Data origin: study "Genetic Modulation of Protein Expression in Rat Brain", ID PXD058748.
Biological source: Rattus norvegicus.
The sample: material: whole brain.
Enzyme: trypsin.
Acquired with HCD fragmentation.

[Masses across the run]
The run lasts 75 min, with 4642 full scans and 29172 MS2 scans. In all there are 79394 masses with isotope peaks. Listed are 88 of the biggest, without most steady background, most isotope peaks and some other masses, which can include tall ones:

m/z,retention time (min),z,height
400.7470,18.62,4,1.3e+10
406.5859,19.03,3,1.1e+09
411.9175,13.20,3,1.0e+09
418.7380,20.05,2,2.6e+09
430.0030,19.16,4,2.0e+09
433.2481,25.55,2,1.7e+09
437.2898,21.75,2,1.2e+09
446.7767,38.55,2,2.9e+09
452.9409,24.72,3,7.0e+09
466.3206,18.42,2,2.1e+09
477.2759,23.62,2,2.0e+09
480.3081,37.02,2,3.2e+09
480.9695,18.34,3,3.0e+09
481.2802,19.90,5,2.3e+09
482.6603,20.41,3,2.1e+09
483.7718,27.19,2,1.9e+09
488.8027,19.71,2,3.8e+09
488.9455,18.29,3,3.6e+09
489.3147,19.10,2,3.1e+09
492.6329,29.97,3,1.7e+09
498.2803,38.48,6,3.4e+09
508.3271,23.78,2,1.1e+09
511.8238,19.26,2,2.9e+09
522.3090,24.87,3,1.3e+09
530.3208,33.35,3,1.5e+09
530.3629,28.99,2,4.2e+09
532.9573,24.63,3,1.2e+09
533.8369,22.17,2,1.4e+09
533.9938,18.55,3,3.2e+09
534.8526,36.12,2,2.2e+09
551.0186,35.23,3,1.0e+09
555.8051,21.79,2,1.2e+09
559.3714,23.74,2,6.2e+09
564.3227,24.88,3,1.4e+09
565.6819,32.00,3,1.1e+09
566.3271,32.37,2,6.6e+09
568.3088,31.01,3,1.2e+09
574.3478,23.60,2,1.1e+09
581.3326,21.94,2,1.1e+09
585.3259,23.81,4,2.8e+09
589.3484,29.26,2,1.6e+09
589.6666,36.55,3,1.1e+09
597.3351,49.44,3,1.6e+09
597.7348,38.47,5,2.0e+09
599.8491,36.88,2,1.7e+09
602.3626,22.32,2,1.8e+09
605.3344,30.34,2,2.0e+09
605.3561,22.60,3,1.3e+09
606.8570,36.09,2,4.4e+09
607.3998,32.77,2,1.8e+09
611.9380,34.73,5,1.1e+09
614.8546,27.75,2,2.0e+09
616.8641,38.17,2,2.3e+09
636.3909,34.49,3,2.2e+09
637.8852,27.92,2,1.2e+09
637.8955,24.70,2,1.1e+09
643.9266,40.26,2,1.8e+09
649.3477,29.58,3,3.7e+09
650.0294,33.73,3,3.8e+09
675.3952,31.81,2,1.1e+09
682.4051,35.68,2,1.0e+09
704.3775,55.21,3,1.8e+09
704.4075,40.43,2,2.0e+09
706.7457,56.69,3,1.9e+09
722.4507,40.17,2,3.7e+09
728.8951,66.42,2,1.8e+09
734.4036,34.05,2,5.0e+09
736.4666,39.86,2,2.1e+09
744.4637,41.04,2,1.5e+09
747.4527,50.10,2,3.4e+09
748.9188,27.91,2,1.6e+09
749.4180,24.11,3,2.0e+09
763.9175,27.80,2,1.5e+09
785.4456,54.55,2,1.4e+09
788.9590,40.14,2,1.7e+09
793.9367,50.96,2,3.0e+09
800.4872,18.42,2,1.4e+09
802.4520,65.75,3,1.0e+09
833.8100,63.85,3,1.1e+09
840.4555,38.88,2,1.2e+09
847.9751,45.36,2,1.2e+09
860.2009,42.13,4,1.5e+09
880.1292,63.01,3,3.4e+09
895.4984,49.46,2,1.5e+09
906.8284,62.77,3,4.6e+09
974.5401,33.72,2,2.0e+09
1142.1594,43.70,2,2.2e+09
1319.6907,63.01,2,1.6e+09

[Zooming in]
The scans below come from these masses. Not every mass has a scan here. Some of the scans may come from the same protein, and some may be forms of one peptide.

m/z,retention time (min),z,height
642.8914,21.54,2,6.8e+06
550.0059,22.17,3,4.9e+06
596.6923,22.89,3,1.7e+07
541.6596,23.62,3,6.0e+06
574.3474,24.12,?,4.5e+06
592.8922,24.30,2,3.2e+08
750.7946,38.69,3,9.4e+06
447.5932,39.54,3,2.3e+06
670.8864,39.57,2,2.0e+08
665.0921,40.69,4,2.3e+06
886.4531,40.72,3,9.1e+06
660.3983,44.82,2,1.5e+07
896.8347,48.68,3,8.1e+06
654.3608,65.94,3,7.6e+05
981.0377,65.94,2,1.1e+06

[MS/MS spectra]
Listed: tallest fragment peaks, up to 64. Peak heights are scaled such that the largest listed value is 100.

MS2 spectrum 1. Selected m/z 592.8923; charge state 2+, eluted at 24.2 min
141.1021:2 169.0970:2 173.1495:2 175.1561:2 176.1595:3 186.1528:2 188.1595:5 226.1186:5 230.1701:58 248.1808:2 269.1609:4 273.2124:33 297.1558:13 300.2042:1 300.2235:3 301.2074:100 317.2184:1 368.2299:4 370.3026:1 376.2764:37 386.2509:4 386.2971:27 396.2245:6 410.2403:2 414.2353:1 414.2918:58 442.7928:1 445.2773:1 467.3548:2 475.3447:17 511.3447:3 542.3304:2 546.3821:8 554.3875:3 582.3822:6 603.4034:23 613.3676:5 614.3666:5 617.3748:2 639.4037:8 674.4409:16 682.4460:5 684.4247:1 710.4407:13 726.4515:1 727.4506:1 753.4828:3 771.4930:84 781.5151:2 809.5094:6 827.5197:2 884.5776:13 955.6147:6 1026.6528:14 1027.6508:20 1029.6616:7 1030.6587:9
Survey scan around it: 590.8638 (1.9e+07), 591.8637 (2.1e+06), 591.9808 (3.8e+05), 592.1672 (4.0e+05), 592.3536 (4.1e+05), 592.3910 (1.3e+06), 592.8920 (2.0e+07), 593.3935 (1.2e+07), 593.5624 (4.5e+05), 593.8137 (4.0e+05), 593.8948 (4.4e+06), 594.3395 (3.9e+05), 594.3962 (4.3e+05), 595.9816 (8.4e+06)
Peak assignments:
376.2764	y1
475.3447	y2
546.3821	y3
603.4034	y4
674.4409	y5
771.4930	y6
386.2509	y6 2+
884.5776	y7
442.7928	y7 2+
301.2074	b1
414.2918	b2
511.3447	b3
582.3822	b4
639.4037	b5
710.4407	b6
809.5094	b7
273.2124	a1
386.2971	a2
554.3875	a4
682.4460	a6
781.5151	a7
141.1021	PA-CO internal
169.0970	PA internal
226.1186	PAG internal
297.1558	PAGA internal
396.2245	PAGAV internal
230.1701	whole tag
Best candidate: [TMT6plex]-ALPAGAVK[TMT6plex] - very high, 99%
Protein: Large ribosomal subunit protein eL6 (Rpl6, P21533)

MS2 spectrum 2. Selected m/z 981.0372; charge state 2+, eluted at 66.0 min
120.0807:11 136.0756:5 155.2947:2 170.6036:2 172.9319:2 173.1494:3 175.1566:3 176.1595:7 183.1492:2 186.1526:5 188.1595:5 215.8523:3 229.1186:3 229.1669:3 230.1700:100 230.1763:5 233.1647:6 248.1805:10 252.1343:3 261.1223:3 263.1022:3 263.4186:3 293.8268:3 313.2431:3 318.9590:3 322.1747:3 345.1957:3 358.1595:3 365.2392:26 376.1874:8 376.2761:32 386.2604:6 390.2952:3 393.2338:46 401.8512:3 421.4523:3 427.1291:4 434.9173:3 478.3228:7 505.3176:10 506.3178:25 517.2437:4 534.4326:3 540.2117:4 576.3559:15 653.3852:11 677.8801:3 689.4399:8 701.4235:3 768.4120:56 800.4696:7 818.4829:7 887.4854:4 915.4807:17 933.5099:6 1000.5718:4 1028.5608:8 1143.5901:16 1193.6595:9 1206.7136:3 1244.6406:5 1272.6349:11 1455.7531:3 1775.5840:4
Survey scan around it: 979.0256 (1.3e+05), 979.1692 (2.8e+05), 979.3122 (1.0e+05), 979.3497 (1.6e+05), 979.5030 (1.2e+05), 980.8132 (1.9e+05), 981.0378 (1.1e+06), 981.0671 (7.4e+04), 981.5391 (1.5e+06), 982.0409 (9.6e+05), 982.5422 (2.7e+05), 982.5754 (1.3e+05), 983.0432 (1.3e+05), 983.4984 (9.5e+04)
Peak assignments:
376.2761	y1
505.3176	y2
576.3559	y3
689.4399	y4
818.4829	y5
933.5099	y6
1193.6595	y8
1455.7531	y10
393.2338	b1
506.3178	b2
653.3852	b3
768.4120	b4
915.4807	b5
1028.5608	b6
1143.5901	b7
1272.6349	b8
800.4696	y5-H2O
365.2392	a1
478.3228	a2
887.4854	a5
1000.5718	a6
1244.6406	a8
229.1186	LD internal
263.1022	FD internal
358.1595	LDE internal
376.1874	LFD internal
120.0807	immonium F
136.0756	immonium Y
230.1700	whole tag
Best candidate: [TMT6plex]-YLFDFLDELAEK[TMT6plex] - very high, 99%
Protein: Plexin-B3 (Plxnb3, D3ZLH5)

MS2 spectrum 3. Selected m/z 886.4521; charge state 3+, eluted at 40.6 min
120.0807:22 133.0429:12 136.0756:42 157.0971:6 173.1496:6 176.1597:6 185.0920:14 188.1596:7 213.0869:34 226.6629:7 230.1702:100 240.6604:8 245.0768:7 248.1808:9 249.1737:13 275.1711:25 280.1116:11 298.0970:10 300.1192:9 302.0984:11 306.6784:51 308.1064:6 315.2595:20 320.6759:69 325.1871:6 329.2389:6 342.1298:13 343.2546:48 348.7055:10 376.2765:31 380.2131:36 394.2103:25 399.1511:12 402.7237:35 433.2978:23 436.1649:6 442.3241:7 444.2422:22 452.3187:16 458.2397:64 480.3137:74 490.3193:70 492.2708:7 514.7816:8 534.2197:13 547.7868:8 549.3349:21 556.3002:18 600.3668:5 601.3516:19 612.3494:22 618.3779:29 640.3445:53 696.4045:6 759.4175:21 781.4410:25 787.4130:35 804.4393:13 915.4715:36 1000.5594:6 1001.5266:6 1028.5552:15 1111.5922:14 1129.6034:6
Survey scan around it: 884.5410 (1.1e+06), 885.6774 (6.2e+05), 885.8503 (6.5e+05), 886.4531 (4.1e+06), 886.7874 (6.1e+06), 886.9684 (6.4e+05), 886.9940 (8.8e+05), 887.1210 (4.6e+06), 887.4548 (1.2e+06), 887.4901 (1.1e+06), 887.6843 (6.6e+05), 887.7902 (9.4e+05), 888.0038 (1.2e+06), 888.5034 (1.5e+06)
Peak assignments:
376.2765	y1
433.2978	y2
490.3193	y3
618.3779	y4
781.4410	y5
1001.5266	y7
343.2546	b1
480.3137	b2
240.6604	b2 2+
640.3445	b3
320.6759	b3 2+
787.4130	b4
394.2103	b4 2+
915.4715	b5
458.2397	b5 2+
1028.5552	b6
514.7816	b6 2+
1129.6034	b7
600.3668	y4-H2O
601.3516	y4-NH3
1111.5922	b7-H2O
556.3002	b7-H2O 2+
315.2595	a1
452.3187	a2
612.3494	a3
759.4175	a4
1000.5594	a6
157.0971	SP-CO internal
185.0920	SP internal
213.0869	PD internal
245.0768	DE internal
280.1116	C[Carbamidomethyl]F-CO internal
298.0970	HC[Carbamidomethyl] internal
300.1192	SPD internal
302.0984	DEG internal
308.1064	C[Carbamidomethyl]F internal
342.1298	PDE internal
399.1511	PDEG internal
436.1649	C[Carbamidomethyl]FQ internal
120.0807	immonium F
133.0429	immonium C(cam)
136.0756	immonium Y
230.1702	whole tag
Best candidate: [TMT6plex]-LHC[Carbamidomethyl]FQLTVSPDEGYYQGGK[TMT6plex] - very high, 99%
Protein: NEDD8-conjugating enzyme UBE2F (Ube2f, Q5U203)

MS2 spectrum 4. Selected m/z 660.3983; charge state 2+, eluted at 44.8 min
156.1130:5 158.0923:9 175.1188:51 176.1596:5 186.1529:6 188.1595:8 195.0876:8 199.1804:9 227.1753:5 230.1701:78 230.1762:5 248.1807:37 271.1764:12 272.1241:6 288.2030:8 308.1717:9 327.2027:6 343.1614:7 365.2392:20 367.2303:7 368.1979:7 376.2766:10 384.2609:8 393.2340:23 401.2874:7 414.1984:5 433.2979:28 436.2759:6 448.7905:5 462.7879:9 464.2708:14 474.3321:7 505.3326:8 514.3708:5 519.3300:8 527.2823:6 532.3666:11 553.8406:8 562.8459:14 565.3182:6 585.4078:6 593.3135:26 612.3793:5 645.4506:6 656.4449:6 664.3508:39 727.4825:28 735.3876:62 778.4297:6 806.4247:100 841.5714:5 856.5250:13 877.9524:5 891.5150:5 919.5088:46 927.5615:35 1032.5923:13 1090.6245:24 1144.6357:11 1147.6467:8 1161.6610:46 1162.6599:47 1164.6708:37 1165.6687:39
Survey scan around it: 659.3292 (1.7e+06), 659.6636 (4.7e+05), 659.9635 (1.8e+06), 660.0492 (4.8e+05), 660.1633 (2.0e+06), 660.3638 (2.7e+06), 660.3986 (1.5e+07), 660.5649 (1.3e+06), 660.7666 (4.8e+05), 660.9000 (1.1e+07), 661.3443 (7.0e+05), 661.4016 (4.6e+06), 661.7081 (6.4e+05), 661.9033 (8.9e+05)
Peak assignments:
175.1188	y1
288.2030	y2
401.2874	y3
514.3708	y4
585.4078	y5
656.4449	y6
727.4825	y7
856.5250	y8
927.5615	y9
393.2340	b1
464.2708	b2
593.3135	b3
664.3508	b4
735.3876	b5
806.4247	b6
919.5088	b7
1032.5923	b8
158.0923	y1-NH3
271.1764	y2-NH3
384.2609	y3-NH3
365.2392	a1
436.2759	a2
565.3182	a3
778.4297	a6
891.5150	a7
199.1804	LL-CO internal
227.1753	LL internal
272.1241	AEA internal
327.2027	AAAL internal
343.1614	AEAA internal
230.1701	whole tag
Best candidate: [TMT6plex]-YAEAAALLIR - very high, 99%
Protein: Trafficking protein particle complex subunit 8 (Trappc8, F1M9W9)

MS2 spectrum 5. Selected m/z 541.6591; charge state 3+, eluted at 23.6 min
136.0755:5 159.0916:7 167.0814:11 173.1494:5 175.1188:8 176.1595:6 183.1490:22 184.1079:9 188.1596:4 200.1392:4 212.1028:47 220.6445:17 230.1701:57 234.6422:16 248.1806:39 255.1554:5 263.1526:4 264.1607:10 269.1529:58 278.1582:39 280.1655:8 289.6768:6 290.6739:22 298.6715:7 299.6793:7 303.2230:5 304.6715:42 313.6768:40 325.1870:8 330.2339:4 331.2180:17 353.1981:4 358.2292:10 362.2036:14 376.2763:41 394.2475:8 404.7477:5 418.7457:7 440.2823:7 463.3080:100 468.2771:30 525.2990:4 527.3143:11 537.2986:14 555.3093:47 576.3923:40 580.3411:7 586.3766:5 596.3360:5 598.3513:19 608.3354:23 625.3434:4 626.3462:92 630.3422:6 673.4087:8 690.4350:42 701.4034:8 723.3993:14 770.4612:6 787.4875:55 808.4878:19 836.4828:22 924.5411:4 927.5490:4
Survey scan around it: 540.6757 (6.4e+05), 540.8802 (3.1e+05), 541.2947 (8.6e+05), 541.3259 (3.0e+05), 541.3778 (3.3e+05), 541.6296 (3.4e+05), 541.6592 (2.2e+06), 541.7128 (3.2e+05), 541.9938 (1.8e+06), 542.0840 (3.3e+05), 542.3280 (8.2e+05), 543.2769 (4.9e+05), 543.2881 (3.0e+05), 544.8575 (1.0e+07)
Peak assignments:
376.2763	y1
463.3080	y2
576.3923	y3
690.4350	y4
787.4875	y5
394.2475	y5 2+
331.2180	b1
468.2771	b2
234.6422	b2 2+
555.3093	b3
278.1582	b3 2+
626.3462	b4
313.6768	b4 2+
723.3993	b5
362.2036	b5 2+
836.4828	b6
418.7457	b6 2+
673.4087	y4-NH3
770.4612	y5-NH3
537.2986	b3-H2O
269.1529	b3-H2O 2+
608.3354	b4-H2O
304.6715	b4-H2O 2+
353.1981	b5-H2O 2+
303.2230	a1
440.2823	a2
527.3143	a3
598.3513	a4
808.4878	a6
184.1079	PN-CO internal
212.1028	PN internal
325.1870	LPN internal
230.1701	whole tag
Best candidate: [TMT6plex]-THSAPLPNISK[TMT6plex] - very high, 99%
Protein: Cordon-bleu WH2 repeat protein-like 1 (Cobll1, A0ABK0LX00)

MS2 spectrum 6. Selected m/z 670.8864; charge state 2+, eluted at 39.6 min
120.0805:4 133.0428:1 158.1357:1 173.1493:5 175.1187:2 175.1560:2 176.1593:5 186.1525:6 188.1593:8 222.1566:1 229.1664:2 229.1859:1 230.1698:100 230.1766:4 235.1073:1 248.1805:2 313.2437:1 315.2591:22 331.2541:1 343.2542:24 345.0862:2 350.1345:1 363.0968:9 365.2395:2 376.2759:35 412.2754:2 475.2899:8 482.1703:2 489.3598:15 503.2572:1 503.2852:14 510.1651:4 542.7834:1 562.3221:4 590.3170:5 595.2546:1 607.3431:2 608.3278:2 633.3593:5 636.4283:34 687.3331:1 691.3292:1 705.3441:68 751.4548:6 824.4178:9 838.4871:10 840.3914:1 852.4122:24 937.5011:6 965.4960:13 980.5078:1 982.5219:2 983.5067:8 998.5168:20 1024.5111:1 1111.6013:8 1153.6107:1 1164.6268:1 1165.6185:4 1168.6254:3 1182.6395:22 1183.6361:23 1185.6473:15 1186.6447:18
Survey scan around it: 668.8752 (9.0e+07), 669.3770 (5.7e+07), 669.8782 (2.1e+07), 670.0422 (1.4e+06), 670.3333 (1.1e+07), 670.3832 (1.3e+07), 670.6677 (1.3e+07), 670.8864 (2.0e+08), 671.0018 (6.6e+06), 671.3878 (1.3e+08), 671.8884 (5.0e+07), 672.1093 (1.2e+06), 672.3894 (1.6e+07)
Peak assignments:
376.2759	y1
489.3598	y2
636.4283	y3
751.4548	y4
838.4871	y5
998.5168	y6
343.2542	b1
503.2852	b2
590.3170	b3
705.3441	b4
852.4122	b5
965.4960	b6
980.5078	y6-H2O
687.3331	b4-H2O
315.2591	a1
475.2899	a2
562.3221	a3
824.4178	a5
937.5011	a6
345.0862	C[Carbamidomethyl]SD-H2O internal
350.1345	SDF internal
363.0968	C[Carbamidomethyl]SD internal
510.1651	C[Carbamidomethyl]SDF internal
120.0805	immonium F
133.0428	immonium C(cam)
230.1698	whole tag
Best candidate: [TMT6plex]-LC[Carbamidomethyl]SDFLK[TMT6plex] - very high, 99%
Protein: SBF1/SBF2 domain-containing protein (6430548M08Rikl, A6IZL7)

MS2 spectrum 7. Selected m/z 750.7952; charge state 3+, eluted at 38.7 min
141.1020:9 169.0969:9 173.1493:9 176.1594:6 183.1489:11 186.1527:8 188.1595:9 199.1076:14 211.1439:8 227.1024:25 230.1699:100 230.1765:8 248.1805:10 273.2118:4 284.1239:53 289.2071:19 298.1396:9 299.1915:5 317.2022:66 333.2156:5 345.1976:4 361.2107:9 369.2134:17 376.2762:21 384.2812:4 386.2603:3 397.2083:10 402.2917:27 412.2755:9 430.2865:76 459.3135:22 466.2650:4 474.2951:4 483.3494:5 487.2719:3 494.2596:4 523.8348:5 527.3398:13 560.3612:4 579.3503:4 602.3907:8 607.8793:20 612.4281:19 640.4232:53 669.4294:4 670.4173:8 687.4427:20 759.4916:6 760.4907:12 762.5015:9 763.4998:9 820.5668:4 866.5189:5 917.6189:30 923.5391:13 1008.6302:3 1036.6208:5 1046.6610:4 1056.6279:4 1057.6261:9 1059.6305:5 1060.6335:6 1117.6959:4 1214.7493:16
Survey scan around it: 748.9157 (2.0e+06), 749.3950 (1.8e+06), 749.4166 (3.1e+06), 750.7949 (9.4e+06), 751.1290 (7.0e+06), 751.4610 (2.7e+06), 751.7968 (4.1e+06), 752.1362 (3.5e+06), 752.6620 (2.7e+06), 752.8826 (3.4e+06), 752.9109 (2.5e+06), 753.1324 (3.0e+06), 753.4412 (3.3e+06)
Peak assignments:
376.2762	y1
820.5668	y3
917.6189	y4
459.3135	y4 2+
1046.6610	y5
523.8348	y5 2+
1117.6959	y6
1214.7493	y7
607.8793	y7 2+
317.2022	b1
430.2865	b2
527.3398	b3
640.4232	b4
866.5189	b6
923.5391	b7
1036.6208	b8
412.2755	b2-H2O
289.2071	a1
402.2917	a2
612.4281	a4
1008.6302	a8
141.1020	PA-CO internal
169.0969	PA internal
183.1489	LP-CO internal
199.1076	PE-CO internal
211.1439	LP internal
227.1024	PE internal
284.1239	PEG internal
298.1396	PAE internal
397.2083	LPEG internal
494.2596	PLPEG internal
230.1699	whole tag
Best candidate: [TMT6plex]-SLPLPEGLPAEPSK[TMT6plex]K[TMT6plex] - very high, 99%
Protein: Proline-rich transmembrane protein 3 (Prrt3, D3ZWQ0)

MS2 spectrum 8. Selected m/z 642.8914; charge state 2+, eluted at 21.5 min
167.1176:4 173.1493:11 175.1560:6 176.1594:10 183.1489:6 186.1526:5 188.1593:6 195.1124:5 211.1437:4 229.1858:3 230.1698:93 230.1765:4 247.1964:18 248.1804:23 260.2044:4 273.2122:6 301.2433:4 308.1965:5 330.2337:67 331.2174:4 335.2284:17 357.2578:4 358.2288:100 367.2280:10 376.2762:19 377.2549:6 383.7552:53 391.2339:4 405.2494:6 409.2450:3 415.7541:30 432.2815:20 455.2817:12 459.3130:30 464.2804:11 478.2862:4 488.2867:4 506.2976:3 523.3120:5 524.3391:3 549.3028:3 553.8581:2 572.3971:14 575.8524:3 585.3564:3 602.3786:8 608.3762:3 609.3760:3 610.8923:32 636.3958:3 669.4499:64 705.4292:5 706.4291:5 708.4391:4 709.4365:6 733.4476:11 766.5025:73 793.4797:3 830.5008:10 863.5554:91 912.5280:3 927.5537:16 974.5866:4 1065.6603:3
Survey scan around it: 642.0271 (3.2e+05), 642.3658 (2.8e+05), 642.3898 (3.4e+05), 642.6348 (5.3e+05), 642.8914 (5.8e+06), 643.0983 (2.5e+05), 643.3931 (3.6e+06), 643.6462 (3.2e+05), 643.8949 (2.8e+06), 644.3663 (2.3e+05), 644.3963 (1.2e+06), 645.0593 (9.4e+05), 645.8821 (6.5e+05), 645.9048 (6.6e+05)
Peak assignments:
376.2762	y1
523.3120	y2
636.3958	y3
733.4476	y4
367.2280	y4 2+
830.5008	y5
415.7541	y5 2+
927.5537	y6
464.2804	y6 2+
358.2288	b1
455.2817	b2
459.3130	y2-CH4SO
572.3971	y3-CH4SO
669.4499	y4-CH4SO
335.2284	y4-CH4SO 2+
766.5025	y5-CH4SO
383.7552	y5-CH4SO 2+
863.5554	y6-CH4SO
432.2815	y6-CH4SO 2+
330.2337	a1
524.3391	a3
610.8923	prec-CH4SO 2+
308.1965	PPL internal
405.2494	PPPL internal
230.1698	whole tag
Best candidate: [TMT6plex]-QPPPLM[Oxidation]K[TMT6plex] - very high, 99%
Protein: Tumor protein p53-inducible protein 11 (Tp53i11, B3DMA0)

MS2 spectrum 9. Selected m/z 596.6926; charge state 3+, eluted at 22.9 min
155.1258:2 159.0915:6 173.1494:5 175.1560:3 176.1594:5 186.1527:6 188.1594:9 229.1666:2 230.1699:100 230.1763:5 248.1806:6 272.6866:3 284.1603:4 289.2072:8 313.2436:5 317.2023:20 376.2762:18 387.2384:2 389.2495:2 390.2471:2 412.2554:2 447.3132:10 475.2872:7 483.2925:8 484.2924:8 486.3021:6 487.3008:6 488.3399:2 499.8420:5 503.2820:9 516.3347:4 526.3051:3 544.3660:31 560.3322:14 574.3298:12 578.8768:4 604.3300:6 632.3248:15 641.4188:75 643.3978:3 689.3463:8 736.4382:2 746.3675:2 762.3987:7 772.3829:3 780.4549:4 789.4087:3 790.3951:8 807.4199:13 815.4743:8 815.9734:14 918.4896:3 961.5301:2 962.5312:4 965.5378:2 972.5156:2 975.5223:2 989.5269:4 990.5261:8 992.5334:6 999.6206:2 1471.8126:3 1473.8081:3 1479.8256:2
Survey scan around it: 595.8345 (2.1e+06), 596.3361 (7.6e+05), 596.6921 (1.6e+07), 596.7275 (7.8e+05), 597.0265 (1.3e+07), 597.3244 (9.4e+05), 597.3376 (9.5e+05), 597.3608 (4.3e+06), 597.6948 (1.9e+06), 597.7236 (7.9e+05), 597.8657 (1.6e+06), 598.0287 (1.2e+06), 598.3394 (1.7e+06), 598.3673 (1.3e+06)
Peak assignments:
376.2762	y1
447.3132	y2
544.3660	y3
272.6866	y3 2+
641.4188	y4
499.8420	y5 2+
578.8768	y7 2+
643.3978	y8 2+
736.4382	y9 2+
317.2023	b1
503.2820	b2
632.3248	b3
689.3463	b4
790.3951	b5
574.3298	b6 2+
772.3829	b5-H2O
289.2072	a1
475.2872	a2
604.3300	a3
762.3987	a5
516.3347	GTK[TMT6plex] internal
159.0915	immonium W
230.1699	whole tag
Best candidate: [TMT6plex]-SWEGTK[TMT6plex]PPAK[TMT6plex] - very high, 99%
Protein: Breast cancer anti-estrogen resistance protein 1 (Bcar1, Q63767)

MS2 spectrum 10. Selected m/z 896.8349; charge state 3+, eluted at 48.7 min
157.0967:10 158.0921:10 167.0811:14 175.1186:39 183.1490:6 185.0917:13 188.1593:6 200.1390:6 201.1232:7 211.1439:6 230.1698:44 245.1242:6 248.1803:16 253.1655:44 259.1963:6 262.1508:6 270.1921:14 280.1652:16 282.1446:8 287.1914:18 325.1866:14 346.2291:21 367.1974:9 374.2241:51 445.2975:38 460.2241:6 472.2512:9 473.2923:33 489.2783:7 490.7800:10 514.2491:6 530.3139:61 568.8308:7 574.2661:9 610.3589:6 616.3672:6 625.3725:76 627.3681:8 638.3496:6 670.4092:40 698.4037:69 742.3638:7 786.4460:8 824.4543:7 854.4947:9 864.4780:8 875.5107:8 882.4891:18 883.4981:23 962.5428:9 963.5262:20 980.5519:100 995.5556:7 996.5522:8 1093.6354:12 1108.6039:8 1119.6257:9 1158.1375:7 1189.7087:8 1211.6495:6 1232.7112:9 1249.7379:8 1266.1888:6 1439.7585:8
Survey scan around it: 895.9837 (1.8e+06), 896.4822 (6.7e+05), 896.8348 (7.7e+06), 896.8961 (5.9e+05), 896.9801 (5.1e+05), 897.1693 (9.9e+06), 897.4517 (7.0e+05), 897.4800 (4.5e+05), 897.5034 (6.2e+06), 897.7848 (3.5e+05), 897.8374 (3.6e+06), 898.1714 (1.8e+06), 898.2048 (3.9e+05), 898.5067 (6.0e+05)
Peak assignments:
175.1186	y1
262.1508	y2
489.2783	y4
786.4460	y7
883.4981	y8
980.5519	y9
490.7800	y9 2+
568.8308	y10 2+
1249.7379	y11
625.3725	y11 2+
1108.6039	y21 2+
1158.1375	y22 2+
287.1914	b1
374.2241	b2
473.2923	b3
530.3139	b4
627.3681	b5
698.4037	b6
882.4891	b8
1211.6495	b11
1439.7585	b13
158.0921	y1-NH3
245.1242	y2-NH3
472.2512	y4-NH3
962.5428	y9-H2O
963.5262	y9-NH3
1119.6257	y10-NH3
1232.7112	y11-NH3
616.3672	y11-H2O 2+
864.4780	b8-H2O
259.1963	a1
346.2291	a2
445.2975	a3
670.4092	a6
854.4947	a8
157.0967	VG internal
167.0811	PS-H2O internal
183.1490	PI-CO internal
185.0917	PS internal
201.1232	SL internal
211.1439	PI internal
270.1921	LR internal
282.1446	PPS internal
325.1866	PIN internal
514.2491	PSLSE internal
230.1698	whole tag
Best candidate: [TMT6plex]-GSVGPAPSLSELDLRPPSPINLSR - very high, 99%
Protein: Proline-rich transmembrane protein 3 (Prrt3, D3ZWQ0)

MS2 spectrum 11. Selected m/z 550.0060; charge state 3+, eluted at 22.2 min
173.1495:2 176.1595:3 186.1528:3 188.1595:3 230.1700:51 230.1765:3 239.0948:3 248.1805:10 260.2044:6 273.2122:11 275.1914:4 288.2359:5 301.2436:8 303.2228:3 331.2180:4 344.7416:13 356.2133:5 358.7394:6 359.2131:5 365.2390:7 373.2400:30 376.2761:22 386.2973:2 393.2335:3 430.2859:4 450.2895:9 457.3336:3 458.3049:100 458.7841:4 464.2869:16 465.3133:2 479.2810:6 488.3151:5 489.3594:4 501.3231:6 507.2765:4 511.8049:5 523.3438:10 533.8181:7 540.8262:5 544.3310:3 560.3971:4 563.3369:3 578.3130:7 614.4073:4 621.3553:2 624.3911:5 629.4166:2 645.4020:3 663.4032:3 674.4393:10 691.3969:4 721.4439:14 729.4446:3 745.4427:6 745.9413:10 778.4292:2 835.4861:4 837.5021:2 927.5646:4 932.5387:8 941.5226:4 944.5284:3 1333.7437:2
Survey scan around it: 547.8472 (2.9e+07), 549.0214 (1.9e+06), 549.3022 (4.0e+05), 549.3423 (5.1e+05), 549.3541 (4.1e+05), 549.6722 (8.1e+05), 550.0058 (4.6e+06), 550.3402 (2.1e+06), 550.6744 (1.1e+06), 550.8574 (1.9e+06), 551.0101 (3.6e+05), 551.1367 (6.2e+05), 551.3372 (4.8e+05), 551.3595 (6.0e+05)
Peak assignments:
376.2761	y1
523.3438	y2
624.3911	y3
721.4439	y4
835.4861	y5
932.5387	y6
645.4020	y7 2+
359.2131	b1
358.7394	b2 2+
927.5646	b4
464.2869	b4 2+
563.3369	b6 2+
331.2180	a1
544.3310	prec-NH3 3+
230.1700	whole tag
Best candidate: [TMT6plex]-EK[TMT6plex]PNPTFK[TMT6plex] - very high, 99%
Protein: Phosphatidylinositol 4-phosphate 5-kinase type-1 beta (Pip5k1b, Q5CZZ9)

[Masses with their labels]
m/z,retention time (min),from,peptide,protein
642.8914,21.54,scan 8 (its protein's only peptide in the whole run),[TMT6plex]-QPPPLM[Oxidation]K[TMT6plex],Tp53i11 (rests on one peptide)
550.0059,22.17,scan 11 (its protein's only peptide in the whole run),[TMT6plex]-EK[TMT6plex]PNPTFK[TMT6plex],Pip5k1b (rests on one peptide)
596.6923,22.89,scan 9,[TMT6plex]-SWEGTK[TMT6plex]PPAK[TMT6plex],Bcar1
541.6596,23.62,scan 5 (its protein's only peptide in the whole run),[TMT6plex]-THSAPLPNISK[TMT6plex],Cobll1 (rests on one peptide)
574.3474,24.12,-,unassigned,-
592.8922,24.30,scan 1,[TMT6plex]-ALPAGAVK[TMT6plex],Rpl6
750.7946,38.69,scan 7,[TMT6plex]-SLPLPEGLPAEPSK[TMT6plex]K[TMT6plex],Prrt3
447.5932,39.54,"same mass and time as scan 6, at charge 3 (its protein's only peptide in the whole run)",[TMT6plex]-LC[Carbamidomethyl]SDFLK[TMT6plex],SBF1/SBF2 domain-containing protein (A6IZL7) (rests on one peptide)
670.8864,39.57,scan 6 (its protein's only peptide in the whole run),[TMT6plex]-LC[Carbamidomethyl]SDFLK[TMT6plex],SBF1/SBF2 domain-containing protein (A6IZL7) (rests on one peptide)
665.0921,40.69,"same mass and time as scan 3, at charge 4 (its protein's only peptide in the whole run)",[TMT6plex]-LHC[Carbamidomethyl]FQLTVSPDEGYYQGGK[TMT6plex],Ube2f (rests on one peptide)
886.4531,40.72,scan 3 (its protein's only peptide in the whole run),[TMT6plex]-LHC[Carbamidomethyl]FQLTVSPDEGYYQGGK[TMT6plex],Ube2f (rests on one peptide)
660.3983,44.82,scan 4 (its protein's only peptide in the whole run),[TMT6plex]-YAEAAALLIR,Trappc8 (rests on one peptide)
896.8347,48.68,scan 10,[TMT6plex]-GSVGPAPSLSELDLRPPSPINLSR,Prrt3
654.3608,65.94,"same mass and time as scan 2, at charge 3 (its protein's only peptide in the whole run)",[TMT6plex]-YLFDFLDELAEK[TMT6plex],Plxnb3 (rests on one peptide)
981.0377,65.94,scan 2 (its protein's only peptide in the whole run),[TMT6plex]-YLFDFLDELAEK[TMT6plex],Plxnb3 (rests on one peptide)

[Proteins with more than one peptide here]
- Scans 7 and 10: 2 peptides of Proline-rich transmembrane protein 3 (Prrt3, D3ZWQ0). These scans cover residues 272-286 and 787-810 of its 978 residues.